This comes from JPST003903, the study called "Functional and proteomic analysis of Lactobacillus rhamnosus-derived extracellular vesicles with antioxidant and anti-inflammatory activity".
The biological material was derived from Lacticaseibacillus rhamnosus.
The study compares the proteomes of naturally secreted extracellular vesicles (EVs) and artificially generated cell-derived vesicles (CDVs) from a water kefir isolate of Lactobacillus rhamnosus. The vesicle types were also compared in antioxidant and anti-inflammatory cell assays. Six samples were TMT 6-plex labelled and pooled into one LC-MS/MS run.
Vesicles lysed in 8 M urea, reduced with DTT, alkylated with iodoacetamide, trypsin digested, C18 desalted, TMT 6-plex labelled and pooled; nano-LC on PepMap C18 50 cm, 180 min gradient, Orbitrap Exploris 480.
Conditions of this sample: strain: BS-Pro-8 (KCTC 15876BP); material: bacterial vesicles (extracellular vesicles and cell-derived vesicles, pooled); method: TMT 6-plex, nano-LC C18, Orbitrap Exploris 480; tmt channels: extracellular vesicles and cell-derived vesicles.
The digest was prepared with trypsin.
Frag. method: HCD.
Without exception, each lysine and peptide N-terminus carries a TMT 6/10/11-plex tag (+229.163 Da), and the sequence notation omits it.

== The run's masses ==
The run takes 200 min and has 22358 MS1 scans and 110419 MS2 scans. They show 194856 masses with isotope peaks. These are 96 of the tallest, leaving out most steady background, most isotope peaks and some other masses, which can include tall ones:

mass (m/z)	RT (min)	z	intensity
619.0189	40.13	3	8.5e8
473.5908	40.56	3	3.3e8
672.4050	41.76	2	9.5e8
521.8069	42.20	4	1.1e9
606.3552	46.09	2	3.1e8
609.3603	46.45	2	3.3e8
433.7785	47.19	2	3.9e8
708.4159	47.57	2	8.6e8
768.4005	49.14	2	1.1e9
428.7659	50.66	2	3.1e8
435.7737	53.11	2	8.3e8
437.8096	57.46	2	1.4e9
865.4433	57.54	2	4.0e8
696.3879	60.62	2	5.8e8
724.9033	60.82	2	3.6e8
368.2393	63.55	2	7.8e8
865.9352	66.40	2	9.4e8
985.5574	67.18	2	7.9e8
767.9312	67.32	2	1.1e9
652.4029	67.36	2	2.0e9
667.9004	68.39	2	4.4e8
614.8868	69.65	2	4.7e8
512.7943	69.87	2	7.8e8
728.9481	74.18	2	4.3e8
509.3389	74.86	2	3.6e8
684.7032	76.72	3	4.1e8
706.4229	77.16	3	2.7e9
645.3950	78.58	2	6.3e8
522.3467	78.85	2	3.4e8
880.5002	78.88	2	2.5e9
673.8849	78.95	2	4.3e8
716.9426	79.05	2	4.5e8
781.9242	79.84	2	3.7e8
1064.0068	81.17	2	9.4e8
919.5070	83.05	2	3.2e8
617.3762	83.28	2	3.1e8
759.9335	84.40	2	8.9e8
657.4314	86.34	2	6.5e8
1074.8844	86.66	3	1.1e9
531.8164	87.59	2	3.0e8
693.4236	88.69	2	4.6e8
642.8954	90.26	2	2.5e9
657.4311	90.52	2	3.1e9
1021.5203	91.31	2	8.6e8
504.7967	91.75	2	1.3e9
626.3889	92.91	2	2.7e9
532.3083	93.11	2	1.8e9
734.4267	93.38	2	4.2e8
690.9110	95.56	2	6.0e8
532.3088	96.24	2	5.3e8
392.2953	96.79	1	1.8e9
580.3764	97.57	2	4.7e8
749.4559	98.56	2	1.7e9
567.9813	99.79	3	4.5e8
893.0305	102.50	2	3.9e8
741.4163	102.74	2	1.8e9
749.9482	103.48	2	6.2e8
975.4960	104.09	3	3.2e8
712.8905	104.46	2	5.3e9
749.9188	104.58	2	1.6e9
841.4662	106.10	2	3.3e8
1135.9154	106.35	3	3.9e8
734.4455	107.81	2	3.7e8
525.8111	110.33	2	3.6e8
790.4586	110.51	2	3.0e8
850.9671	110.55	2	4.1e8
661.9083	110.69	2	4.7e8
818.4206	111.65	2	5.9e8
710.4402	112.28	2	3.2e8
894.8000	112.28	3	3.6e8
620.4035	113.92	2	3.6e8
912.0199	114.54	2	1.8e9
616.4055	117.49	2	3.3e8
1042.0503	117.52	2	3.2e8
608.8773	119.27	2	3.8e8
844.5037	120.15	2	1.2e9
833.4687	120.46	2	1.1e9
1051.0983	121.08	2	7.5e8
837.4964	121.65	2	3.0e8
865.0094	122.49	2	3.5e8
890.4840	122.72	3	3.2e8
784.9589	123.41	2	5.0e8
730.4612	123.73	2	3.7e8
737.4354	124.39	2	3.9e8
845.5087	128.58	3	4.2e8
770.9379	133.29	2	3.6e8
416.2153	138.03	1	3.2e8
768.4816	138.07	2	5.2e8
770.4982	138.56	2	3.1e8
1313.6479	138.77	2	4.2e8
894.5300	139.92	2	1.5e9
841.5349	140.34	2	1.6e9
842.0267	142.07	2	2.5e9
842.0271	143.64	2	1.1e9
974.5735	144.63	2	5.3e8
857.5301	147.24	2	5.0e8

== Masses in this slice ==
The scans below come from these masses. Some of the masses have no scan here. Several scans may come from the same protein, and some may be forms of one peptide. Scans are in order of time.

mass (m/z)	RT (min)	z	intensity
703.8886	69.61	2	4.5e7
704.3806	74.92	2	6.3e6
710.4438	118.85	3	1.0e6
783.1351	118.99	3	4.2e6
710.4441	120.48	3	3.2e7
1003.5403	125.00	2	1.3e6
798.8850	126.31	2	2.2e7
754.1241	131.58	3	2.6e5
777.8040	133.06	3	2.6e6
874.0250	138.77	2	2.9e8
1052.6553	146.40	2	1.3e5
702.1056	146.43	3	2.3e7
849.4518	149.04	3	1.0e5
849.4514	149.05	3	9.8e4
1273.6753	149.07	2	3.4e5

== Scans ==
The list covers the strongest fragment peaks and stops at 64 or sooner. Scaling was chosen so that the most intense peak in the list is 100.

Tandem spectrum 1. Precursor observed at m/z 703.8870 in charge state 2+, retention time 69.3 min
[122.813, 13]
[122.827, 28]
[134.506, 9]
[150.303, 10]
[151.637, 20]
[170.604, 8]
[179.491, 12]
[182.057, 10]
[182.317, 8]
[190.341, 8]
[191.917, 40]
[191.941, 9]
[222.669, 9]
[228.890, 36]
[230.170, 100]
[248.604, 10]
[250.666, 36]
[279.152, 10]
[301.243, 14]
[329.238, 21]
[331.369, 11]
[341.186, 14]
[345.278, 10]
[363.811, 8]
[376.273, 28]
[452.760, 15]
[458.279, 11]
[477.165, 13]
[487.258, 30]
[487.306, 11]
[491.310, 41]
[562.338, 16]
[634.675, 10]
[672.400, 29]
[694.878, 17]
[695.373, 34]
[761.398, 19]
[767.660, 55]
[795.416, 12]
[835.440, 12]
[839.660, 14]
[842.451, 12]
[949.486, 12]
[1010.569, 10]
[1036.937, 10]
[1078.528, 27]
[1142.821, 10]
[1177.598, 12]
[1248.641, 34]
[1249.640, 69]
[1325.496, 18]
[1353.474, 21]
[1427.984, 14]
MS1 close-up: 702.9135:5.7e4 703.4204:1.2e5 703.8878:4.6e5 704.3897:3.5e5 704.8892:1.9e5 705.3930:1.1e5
Ion assignments: 376.273 [y(1) +K], 562.338 [y(3) +GE], 835.440 [y(5) +SW], 949.486 [y(6) +N], 1078.528 [y(7) +E], 329.238 [b(1) +V], 458.279 [b(2) +E], 487.306 [y(2)-H2O], 301.243 [a(1)], 694.878 [precursor-H2O^2], 695.373 [precursor-NH3^2], 230.170 [cleaved tag]
Top hit: VENSWGEK (confidence 80%); or something else (confidence 20%)
From: Aminopeptidase (CYJ91_13175, A0AAP8IZ23), if the peptide is right

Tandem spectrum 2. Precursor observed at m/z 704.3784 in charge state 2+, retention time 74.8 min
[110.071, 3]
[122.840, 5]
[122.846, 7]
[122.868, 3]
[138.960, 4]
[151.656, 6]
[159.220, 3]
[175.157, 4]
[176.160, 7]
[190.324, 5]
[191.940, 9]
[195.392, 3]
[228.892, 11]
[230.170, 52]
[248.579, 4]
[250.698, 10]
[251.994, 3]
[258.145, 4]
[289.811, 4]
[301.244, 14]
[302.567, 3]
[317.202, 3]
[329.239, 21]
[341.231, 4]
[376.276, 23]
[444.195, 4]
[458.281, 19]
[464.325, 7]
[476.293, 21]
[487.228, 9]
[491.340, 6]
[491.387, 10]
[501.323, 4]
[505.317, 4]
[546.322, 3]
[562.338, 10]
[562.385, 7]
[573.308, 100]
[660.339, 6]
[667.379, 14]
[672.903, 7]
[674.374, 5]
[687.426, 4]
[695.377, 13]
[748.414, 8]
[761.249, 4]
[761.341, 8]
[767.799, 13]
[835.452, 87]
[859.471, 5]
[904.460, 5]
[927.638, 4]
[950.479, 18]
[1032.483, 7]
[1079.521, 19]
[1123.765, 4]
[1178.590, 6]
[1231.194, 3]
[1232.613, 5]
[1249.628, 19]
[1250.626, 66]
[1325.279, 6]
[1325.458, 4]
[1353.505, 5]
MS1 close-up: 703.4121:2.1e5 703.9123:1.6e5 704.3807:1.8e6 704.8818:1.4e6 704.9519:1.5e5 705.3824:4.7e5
Ion assignments: 376.276 [y(1) +K], 505.317 [y(2) +E], 562.338 [y(3) +G], 748.414 [y(4) +W], 835.452 [y(5) +S], 950.479 [y(6) +N[Deamidated]], 1079.521 [y(7) +E], 329.239 [b(1) +V], 458.281 [b(2) +E], 573.308 [b(3) +N[Deamidated]], 660.339 [b(4) +S], 1032.483 [b(7) +WGE], 301.244 [a(1)], 695.377 [precursor-H2O^2], 230.170 [cleaved tag]
Top hit: VEN[Deamidated]SWGEK (confidence 99%)
From: Aminopeptidase (CYJ91_13175, A0AAP8IZ23)

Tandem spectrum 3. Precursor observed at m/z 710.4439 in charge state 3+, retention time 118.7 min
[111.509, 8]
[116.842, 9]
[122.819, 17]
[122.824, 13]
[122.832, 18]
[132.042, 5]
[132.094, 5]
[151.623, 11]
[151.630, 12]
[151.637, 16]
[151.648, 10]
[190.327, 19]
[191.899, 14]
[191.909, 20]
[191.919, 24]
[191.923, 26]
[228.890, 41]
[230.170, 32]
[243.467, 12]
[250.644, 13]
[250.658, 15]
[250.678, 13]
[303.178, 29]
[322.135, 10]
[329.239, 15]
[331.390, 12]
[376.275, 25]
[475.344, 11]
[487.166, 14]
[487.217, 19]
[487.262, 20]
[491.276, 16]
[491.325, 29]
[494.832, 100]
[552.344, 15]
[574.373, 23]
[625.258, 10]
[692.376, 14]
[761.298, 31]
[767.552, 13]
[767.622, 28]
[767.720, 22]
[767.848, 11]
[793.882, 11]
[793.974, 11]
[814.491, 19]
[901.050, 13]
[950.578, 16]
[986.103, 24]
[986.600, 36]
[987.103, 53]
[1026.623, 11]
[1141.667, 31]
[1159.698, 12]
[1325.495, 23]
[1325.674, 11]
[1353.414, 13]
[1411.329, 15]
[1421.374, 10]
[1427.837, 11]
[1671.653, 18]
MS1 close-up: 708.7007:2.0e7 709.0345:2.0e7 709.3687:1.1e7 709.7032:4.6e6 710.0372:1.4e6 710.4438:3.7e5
Ion assignments: 376.275 [y(1) +K], 574.373 [y(3) +PT], 494.832 [y(5)^2 +GK], 552.344 [y(6)^2 +D], 793.974 [y(11)^2], 901.050 [y(13)^2 +LT], 329.239 [b(1) +V], 814.491 [b(6)], 1026.623 [b(8) +LV], 1141.667 [b(9) +D], 230.170 [cleaved tag]
Top hit: VLTGVDLVDGKPTK (confidence 99%)
From: Aminopeptidase (CYJ91_13175, A0AAP8IZ23)

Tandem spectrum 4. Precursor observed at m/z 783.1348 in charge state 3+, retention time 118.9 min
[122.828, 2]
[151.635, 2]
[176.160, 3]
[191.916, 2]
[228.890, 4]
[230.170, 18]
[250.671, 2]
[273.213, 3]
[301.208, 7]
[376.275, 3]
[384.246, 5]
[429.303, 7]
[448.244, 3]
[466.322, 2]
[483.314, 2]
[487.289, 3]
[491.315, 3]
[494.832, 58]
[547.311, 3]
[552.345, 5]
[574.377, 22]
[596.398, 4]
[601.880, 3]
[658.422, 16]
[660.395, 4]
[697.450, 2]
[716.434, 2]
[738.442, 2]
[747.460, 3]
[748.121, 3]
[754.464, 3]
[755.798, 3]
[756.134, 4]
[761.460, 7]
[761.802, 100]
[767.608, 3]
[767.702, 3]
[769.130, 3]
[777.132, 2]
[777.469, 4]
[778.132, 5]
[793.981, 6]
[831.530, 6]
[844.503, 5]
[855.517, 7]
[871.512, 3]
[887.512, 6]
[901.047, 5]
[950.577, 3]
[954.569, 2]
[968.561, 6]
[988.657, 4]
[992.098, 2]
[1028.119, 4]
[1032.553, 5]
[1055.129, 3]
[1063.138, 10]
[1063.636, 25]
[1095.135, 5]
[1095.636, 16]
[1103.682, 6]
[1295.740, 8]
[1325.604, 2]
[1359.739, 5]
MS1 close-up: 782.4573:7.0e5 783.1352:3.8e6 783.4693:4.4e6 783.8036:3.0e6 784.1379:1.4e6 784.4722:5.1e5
Against scan 3, the neutral mass is about 218.07 Da heavier. Recurring here: scan 3's y(1), y(3), y(5)^2, y(6)^2, y(11)^2 and y(13)^2. Shifted by that mass: scan 3's b(1) to 547.311 (b(3) here), b(6) to 1032.553 (b(8) here), b(9) to 1359.739 (b(11) here).
Ion assignments: 376.275 [y(1) +K], 574.377 [y(3) +PT], 466.322 [y(4)^2 +K], 988.657 [y(5) +G], 494.832 [y(5)^2], 1103.682 [y(6) +D], 552.345 [y(6)^2], 601.880 [y(7)^2 +V], 658.422 [y(8)^2 +L], 793.981 [y(11)^2 +GVD], 844.503 [y(12)^2 +T], 901.047 [y(13)^2 +L], 950.577 [y(14)^2 +V], 301.208 [b(1) +A], 448.244 [b(2) +M[Oxidation]], 547.311 [b(3) +V], 660.395 [b(4) +L], 1032.553 [b(8)], 1359.739 [b(11) +LVD], 887.512 [b(13)^2 +GK], 384.246 [b(2)-CH4SO], 483.314 [b(3)-CH4SO], 596.398 [b(4)-CH4SO], 697.450 [b(5)-CH4SO], 754.464 [b(6)-CH4SO], 968.561 [b(8)-CH4SO], 1295.740 [b(11)-CH4SO], 273.213 [a(1)], 761.802 [precursor-CH4SO^3], 777.132 [precursor-H2O^3], 230.170 [cleaved tag], 777.469 [precursor-H2O^3 M+1]
Top hit: AM[Oxidation]VLTGVDLVDGKPTK (confidence 99%)
From: Aminopeptidase (CYJ91_13175, A0AAP8IZ23)

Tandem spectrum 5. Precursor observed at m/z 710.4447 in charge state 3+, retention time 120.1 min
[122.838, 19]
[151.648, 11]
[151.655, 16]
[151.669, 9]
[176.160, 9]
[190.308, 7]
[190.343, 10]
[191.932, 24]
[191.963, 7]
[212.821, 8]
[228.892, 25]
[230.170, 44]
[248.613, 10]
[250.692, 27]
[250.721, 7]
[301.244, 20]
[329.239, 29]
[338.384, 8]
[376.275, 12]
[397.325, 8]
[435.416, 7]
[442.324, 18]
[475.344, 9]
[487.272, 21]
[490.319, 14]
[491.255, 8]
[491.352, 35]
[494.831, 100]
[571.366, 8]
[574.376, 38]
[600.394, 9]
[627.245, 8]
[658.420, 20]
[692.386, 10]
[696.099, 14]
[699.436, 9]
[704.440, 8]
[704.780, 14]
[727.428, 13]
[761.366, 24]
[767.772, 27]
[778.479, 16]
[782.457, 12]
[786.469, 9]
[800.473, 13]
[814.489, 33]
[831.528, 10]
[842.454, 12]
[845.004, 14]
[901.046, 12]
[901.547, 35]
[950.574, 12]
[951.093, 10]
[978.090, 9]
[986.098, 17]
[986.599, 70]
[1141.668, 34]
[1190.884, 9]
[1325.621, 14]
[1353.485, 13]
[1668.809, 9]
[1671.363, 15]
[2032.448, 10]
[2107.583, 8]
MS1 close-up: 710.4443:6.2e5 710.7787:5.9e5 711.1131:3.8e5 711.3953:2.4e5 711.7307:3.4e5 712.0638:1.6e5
The same precursor as scan 3. Recurring here: that scan's b(1), b(6), b(9), y(1), y(3), y(5)^2 and y(13)^2.
Ion assignments: 376.275 [y(1) +K], 574.376 [y(3) +PT], 494.831 [y(5)^2 +GK], 658.420 [y(8)^2 +LVD], 901.046 [y(13)^2], 329.239 [b(1) +V], 442.324 [b(2) +L], 600.394 [b(4) +TG], 814.489 [b(6) +VD], 1141.668 [b(9) +LVD], 778.479 [b(11)^2 +GK], 301.244 [a(1)], 704.440 [precursor-H2O^3], 230.170 [cleaved tag], 704.780 [precursor-H2O^3 M+1]
Top hit: VLTGVDLVDGKPTK (confidence 99%)
From: Aminopeptidase (CYJ91_13175, A0AAP8IZ23)

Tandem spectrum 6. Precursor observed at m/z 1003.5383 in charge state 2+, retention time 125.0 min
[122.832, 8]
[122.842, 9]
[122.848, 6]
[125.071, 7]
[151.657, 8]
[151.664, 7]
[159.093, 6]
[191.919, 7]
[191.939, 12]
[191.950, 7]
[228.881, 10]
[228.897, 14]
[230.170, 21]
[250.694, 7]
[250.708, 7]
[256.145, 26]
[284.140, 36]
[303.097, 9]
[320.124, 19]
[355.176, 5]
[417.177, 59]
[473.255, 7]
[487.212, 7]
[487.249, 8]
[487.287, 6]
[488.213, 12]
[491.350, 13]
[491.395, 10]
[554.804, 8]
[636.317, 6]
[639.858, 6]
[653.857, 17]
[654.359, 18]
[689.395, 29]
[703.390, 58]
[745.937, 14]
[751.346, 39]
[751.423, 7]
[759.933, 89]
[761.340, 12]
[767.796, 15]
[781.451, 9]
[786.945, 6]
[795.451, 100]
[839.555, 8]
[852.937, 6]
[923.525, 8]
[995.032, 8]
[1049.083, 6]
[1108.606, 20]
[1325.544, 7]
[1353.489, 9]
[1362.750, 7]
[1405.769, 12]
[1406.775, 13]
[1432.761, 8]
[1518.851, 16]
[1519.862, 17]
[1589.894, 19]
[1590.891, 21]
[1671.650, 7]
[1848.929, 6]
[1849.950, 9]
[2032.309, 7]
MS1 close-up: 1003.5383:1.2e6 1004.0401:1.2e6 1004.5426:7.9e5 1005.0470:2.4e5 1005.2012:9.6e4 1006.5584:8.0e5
Ion assignments: 320.124 [y(2) +WD], 417.177 [y(3) +P], 488.213 [y(4) +A], 473.255 [b(2) +NE], 636.317 [b(3) +Y], 751.346 [b(4) +D], 1108.606 [b(5) +K], 653.857 [b(7)^2 +PT], 1405.769 [b(8) +V], 703.390 [b(8)^2], 1518.851 [b(9) +L], 759.933 [b(9)^2], 1589.894 [b(10) +A], 795.451 [b(10)^2], 751.423 [b(9)-NH3^2], 256.145 [int. PW-CO], 284.140 [int. PW], 355.176 [int. APW], 159.093 [immonium W], 230.170 [cleaved tag], 654.359 [b(7)^2 M+1], 1406.775 [b(8) M+1], 1519.862 [b(9) M+1], 1590.891 [b(10) M+1]
Top hit: NEYDKPTVLAPWD (confidence 99%)
From: Aminopeptidase (CYJ91_13175, A0AAP8IZ23)

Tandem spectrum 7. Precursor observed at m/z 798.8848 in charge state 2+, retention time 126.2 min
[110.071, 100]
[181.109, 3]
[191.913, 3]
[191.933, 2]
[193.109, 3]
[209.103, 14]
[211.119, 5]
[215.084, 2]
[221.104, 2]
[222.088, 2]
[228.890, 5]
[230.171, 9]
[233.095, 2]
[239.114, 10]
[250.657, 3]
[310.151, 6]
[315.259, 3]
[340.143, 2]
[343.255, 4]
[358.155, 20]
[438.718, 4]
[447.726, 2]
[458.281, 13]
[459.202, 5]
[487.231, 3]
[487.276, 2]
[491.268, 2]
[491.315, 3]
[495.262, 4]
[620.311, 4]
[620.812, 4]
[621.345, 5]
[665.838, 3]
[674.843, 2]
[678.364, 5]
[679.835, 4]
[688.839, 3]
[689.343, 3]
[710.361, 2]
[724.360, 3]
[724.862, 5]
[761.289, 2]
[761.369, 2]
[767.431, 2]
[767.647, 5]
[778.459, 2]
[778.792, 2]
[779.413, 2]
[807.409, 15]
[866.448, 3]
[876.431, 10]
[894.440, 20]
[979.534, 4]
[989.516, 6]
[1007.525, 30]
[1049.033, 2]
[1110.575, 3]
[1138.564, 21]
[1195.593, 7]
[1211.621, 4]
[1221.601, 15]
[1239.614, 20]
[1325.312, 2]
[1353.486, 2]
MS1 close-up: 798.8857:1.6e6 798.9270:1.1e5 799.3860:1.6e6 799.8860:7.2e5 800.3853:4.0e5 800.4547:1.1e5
Ion assignments: 358.155 [y(3) +HAM], 459.202 [y(4) +T], 343.255 [b(1) +L], 458.281 [b(2) +D], 621.345 [b(3) +Y], 678.364 [b(4) +G], 807.409 [b(5) +E], 894.440 [b(6) +S], 1007.525 [b(7) +L], 1138.564 [b(8) +M], 1239.614 [b(9) +T], 688.839 [b(10)^2 +H], 724.360 [b(11)^2 +A], 340.143 [y(3)-H2O], 876.431 [b(6)-H2O], 989.516 [b(7)-H2O], 1221.601 [b(9)-H2O], 679.835 [b(10)-H2O^2], 315.259 [a(1)], 779.413 [a(5)], 866.448 [a(6)], 979.534 [a(7)], 1110.575 [a(8)], 1211.621 [a(9)], 181.109 [int. HA-CO], 209.103 [int. HA], 211.119 [int. TH-CO], 215.084 [int. MT-H2O], 221.104 [int. TH-H2O], 233.095 [int. MT], 239.114 [int. TH], 310.151 [int. THA], 110.071 [immonium H], 230.171 [cleaved tag], 689.343 [b(10)^2 M+1], 724.862 [b(11)^2 M+1]
Top hit: LDYGESLMTHAM (confidence 99%)
From: Aminopeptidase (CYJ91_13175, A0AAP8IZ23)

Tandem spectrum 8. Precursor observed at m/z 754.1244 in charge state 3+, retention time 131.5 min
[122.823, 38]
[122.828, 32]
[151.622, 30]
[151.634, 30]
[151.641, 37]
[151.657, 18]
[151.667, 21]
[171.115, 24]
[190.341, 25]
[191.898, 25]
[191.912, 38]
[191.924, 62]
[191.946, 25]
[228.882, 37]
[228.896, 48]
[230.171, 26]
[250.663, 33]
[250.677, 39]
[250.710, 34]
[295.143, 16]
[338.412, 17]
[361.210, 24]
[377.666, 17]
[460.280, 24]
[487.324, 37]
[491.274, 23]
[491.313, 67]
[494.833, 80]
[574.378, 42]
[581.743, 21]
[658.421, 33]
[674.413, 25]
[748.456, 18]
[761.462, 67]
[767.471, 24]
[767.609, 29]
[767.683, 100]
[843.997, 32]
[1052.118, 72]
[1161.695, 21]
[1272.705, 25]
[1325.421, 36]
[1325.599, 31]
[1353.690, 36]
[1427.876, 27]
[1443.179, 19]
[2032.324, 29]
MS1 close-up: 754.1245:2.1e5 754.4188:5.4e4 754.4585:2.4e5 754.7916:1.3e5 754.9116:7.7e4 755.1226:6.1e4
Against scan 5, this peptide measures about 131.04 Da heavier. Recurring here: scan 5's y(3), y(5)^2 and y(8)^2. Moved by the same mass, divided by the ion's charge: that scan's b(1) to 460.280 (b(2) here), b(9) to 1272.705 (b(10) here), b(11)^2 to 843.997 (b(12)^2 here).
Ion assignments: 574.378 [y(3) +PTK], 494.833 [y(5)^2 +GK], 658.421 [y(8)^2 +LVD], 361.210 [b(1) +M], 460.280 [b(2) +V], 674.413 [b(4) +LT], 1272.705 [b(10)], 843.997 [b(12)^2 +GK], 748.456 [precursor-NH3^3], 230.171 [cleaved tag]
Top hit: MVLTGVDLVDGKPTK (confidence 70%); or something else (confidence 30%)
From: Aminopeptidase (CYJ91_13175, A0AAP8IZ23), if the peptide is right

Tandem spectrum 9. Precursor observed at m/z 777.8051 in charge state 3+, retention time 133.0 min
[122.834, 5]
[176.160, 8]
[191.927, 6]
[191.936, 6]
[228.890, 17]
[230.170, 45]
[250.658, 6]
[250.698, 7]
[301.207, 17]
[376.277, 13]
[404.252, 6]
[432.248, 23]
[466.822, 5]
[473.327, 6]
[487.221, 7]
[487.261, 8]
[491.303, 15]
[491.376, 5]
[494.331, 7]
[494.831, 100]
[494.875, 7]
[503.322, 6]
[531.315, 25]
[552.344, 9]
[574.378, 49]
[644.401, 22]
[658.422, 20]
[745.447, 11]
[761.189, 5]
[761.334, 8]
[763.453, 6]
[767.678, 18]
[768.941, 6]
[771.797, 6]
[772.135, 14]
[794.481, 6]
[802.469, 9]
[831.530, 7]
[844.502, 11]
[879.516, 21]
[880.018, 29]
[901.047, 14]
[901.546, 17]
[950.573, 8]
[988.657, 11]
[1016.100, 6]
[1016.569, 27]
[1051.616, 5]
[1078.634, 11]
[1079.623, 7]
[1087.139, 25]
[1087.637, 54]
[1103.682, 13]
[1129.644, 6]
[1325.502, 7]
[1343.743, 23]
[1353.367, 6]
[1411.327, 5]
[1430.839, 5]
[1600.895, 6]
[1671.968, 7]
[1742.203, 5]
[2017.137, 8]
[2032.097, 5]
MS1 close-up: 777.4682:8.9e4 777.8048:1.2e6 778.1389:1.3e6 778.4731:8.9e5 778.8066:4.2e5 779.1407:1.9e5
Compared with scan 4, this peptide measures about 15.99 Da lighter. Shared peaks include scan 4's y(5), y(5)^2, y(6), y(6)^2, y(8)^2, y(12)^2, y(13)^2 and y(14)^2. Shifted by that mass: that scan's b(2) to 432.248, b(3) to 531.315, b(4) to 644.401, b(8) to 1016.569, b(11) to 1343.743.
Ion assignments: 376.277 [y(1) +K], 574.378 [y(3) +PT], 988.657 [y(5) +GK], 494.831 [y(5)^2], 1103.682 [y(6) +D], 552.344 [y(6)^2], 658.422 [y(8)^2 +LV], 844.502 [y(12)^2], 901.047 [y(13)^2 +L], 950.573 [y(14)^2 +V], 1016.100 [y(15)^2 +M], 301.207 [b(1) +A], 432.248 [b(2) +M], 531.315 [b(3) +V], 644.401 [b(4) +L], 745.447 [b(5) +T], 802.469 [b(6) +G], 901.546 [b(7) +V], 1016.569 [b(8) +D], 1129.644 [b(9) +L], 1343.743 [b(11) +VD], 879.516 [b(13)^2 +GK], 404.252 [a(2)], 503.322 [a(3)], 771.797 [precursor-H2O^3], 772.135 [precursor-NH3^3], 230.170 [cleaved tag], 880.018 [b(13)^2 M+1]
Top hit: AMVLTGVDLVDGKPTK (confidence 99%)
From: Aminopeptidase (CYJ91_13175, A0AAP8IZ23)

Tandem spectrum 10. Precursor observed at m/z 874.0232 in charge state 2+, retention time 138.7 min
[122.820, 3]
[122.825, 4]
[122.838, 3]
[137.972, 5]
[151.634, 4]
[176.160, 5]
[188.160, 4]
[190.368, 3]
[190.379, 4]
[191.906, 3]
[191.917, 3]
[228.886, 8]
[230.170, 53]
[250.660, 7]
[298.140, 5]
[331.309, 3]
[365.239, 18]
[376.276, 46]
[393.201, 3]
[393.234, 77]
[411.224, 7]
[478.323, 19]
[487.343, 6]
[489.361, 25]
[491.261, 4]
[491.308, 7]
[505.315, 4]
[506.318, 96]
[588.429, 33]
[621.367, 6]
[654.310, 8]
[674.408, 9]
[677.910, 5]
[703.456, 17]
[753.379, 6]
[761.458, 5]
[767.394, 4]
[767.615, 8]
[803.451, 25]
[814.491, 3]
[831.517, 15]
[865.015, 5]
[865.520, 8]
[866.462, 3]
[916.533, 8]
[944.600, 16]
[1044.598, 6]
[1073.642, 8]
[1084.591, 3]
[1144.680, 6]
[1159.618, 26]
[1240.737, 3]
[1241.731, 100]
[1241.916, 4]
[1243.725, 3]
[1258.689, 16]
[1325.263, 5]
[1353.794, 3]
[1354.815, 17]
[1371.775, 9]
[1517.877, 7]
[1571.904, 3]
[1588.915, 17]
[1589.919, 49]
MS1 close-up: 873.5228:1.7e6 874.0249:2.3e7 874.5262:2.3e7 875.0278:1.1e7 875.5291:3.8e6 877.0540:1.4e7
Ion assignments: 376.276 [y(1) +K], 489.361 [y(2) +I], 588.429 [y(3) +V], 703.456 [y(4) +D], 831.517 [y(5) +Q], 944.600 [y(6) +L], 1073.642 [y(7) +E], 1144.680 [y(8) +A], 1241.731 [y(9) +P], 621.367 [y(9)^2], 1354.815 [y(10) +L], 677.910 [y(10)^2], 393.234 [b(1) +Y], 506.318 [b(2) +L], 674.408 [b(4) +PA], 803.451 [b(5) +E], 916.533 [b(6) +L], 1044.598 [b(7) +Q], 1159.618 [b(8) +D], 1258.689 [b(9) +V], 1371.775 [b(10) +I], 814.491 [y(5)-NH3], 365.239 [a(1)], 478.323 [a(2)], 865.015 [precursor-H2O^2], 865.520 [precursor-NH3^2], 298.140 [int. PAE], 411.224 [int. LPAE], 654.310 [int. PAELQD], 230.170 [cleaved tag]
Top hit: YLPAELQDVIK (confidence 99%)
From: Aminopeptidase (CYJ91_13175, A0AAP8IZ23)

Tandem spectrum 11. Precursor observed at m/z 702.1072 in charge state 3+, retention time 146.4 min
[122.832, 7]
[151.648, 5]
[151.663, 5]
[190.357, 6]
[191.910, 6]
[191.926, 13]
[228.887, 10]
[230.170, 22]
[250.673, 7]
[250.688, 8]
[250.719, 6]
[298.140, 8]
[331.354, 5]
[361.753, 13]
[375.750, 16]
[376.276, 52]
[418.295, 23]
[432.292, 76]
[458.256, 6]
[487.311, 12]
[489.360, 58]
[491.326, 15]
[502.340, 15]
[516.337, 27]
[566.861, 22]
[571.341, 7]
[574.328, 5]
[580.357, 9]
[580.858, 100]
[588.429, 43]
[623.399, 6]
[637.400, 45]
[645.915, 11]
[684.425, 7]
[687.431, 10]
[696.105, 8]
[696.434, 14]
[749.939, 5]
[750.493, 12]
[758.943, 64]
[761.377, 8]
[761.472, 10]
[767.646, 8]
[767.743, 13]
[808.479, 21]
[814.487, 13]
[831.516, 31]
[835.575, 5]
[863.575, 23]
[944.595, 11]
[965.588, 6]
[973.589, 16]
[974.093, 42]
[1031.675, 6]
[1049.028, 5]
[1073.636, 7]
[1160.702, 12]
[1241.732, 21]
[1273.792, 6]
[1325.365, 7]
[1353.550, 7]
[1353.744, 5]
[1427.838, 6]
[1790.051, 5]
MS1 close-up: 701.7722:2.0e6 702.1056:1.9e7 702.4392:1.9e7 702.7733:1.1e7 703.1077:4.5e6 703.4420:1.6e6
Against scan 10, the neutral mass is about 357.27 Da heavier. The peaks in common include scan 10's y(1), y(2), y(3), y(5), y(6), y(7) and y(9). Moved by the same mass: that scan's b(1) to 750.493 (b(2) here), b(2) to 863.575 (b(3) here), b(4) to 1031.675 (b(5) here), b(5) to 1160.702 (b(6) here), b(6) to 1273.792 (b(7) here).
Ion assignments: 376.276 [y(1) +K], 489.360 [y(2) +I], 588.429 [y(3) +V], 831.516 [y(5) +QD], 944.595 [y(6) +L], 1073.636 [y(7) +E], 1241.732 [y(9) +PA], 750.493 [b(2) +KY], 375.750 [b(2)^2], 863.575 [b(3) +L], 432.292 [b(3)^2], 1031.675 [b(5) +PA], 516.337 [b(5)^2], 1160.702 [b(6) +E], 580.858 [b(6)^2], 1273.792 [b(7) +L], 637.400 [b(7)^2], 758.943 [b(9)^2 +QD], 808.479 [b(10)^2 +V], 814.487 [y(5)-NH3], 749.939 [b(9)-H2O^2], 835.575 [a(3)], 696.105 [precursor-H2O^3], 696.434 [precursor-NH3^3], 298.140 [int. PAE], 230.170 [cleaved tag]
Top hit: KYLPAELQDVIK (confidence 99%)
From: Aminopeptidase (CYJ91_13175, A0AAP8IZ23)

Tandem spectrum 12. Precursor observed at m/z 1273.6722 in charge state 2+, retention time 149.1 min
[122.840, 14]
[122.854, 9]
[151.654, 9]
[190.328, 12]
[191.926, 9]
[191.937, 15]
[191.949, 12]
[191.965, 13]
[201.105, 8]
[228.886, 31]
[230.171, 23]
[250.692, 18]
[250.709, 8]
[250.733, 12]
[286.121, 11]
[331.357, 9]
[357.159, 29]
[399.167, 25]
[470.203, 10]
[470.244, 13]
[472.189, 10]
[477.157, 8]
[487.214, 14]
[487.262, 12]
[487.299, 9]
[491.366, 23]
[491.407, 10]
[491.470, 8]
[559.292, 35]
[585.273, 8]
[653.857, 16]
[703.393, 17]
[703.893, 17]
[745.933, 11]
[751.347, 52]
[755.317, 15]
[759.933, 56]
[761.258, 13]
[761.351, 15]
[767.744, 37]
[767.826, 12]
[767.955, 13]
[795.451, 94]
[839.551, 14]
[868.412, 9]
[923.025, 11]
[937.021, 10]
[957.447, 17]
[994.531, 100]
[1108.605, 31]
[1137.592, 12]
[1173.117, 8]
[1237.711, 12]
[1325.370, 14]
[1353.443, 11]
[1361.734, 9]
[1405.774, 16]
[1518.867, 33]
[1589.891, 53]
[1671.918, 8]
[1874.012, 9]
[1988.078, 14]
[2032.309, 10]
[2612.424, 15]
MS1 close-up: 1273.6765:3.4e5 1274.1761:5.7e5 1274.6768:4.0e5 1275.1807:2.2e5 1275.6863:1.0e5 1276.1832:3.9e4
Against scan 6, the neutral mass is about 540.27 Da heavier. The peaks in common include scan 6's b(4), b(5), b(8), b(9), b(9)^2, b(10) and b(10)^2. Shifted by that mass: that scan's y(3) to 957.447 (y(9) here).
Ion assignments: 559.292 [y(6)], 957.447 [y(9) +PWD], 751.347 [b(4)], 1108.605 [b(5) +K], 1405.774 [b(8) +PTV], 1518.867 [b(9) +L], 759.933 [b(9)^2], 1589.891 [b(10) +A], 795.451 [b(10)^2], 937.021 [b(12)^2 +PW], 994.531 [b(13)^2 +D], 286.121 [int. PMG], 357.159 [int. PMGA], 399.167 [int. PWD], 470.203 [int. APWD], 470.244 [int. PMGAL], 230.171 [cleaved tag]
Top hit: NEYDKPTVLAPWDPMGALA (confidence 90%)
From: Aminopeptidase (CYJ91_13175, A0AAP8IZ23)

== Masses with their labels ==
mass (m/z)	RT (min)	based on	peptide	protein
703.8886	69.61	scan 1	VENSWGEK (uncertain)	Aminopeptidase (A0AAP8IZ23), if the peptide is right
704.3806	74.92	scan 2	VEN[Deamidated]SWGEK	Aminopeptidase (A0AAP8IZ23)
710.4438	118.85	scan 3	VLTGVDLVDGKPTK	Aminopeptidase (A0AAP8IZ23)
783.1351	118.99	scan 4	AM[Oxidation]VLTGVDLVDGKPTK	Aminopeptidase (A0AAP8IZ23)
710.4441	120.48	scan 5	VLTGVDLVDGKPTK	Aminopeptidase (A0AAP8IZ23)
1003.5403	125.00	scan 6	NEYDKPTVLAPWD	Aminopeptidase (A0AAP8IZ23)
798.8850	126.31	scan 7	LDYGESLMTHAM	Aminopeptidase (A0AAP8IZ23)
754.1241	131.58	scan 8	MVLTGVDLVDGKPTK (uncertain)	Aminopeptidase (A0AAP8IZ23), if the peptide is right
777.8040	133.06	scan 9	AMVLTGVDLVDGKPTK	Aminopeptidase (A0AAP8IZ23)
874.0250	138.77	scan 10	YLPAELQDVIK	Aminopeptidase (A0AAP8IZ23)
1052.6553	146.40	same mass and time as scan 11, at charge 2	KYLPAELQDVIK	Aminopeptidase (A0AAP8IZ23)
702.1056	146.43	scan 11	KYLPAELQDVIK	Aminopeptidase (A0AAP8IZ23)
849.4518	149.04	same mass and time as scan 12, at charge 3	NEYDKPTVLAPWDPMGALA	Aminopeptidase (A0AAP8IZ23)
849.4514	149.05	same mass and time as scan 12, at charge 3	NEYDKPTVLAPWDPMGALA	Aminopeptidase (A0AAP8IZ23)
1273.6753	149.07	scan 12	NEYDKPTVLAPWDPMGALA	Aminopeptidase (A0AAP8IZ23)

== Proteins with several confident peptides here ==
- Scans 2, 3, 4, 5, 6, 7, 9, 10, 11 and 12: 8 peptides of Aminopeptidase (CYJ91_13175, A0AAP8IZ23). These scans cover residues 355-380, 383-390 and 416-446 of its 448 residues. Scans 1 and 8 may belong here too.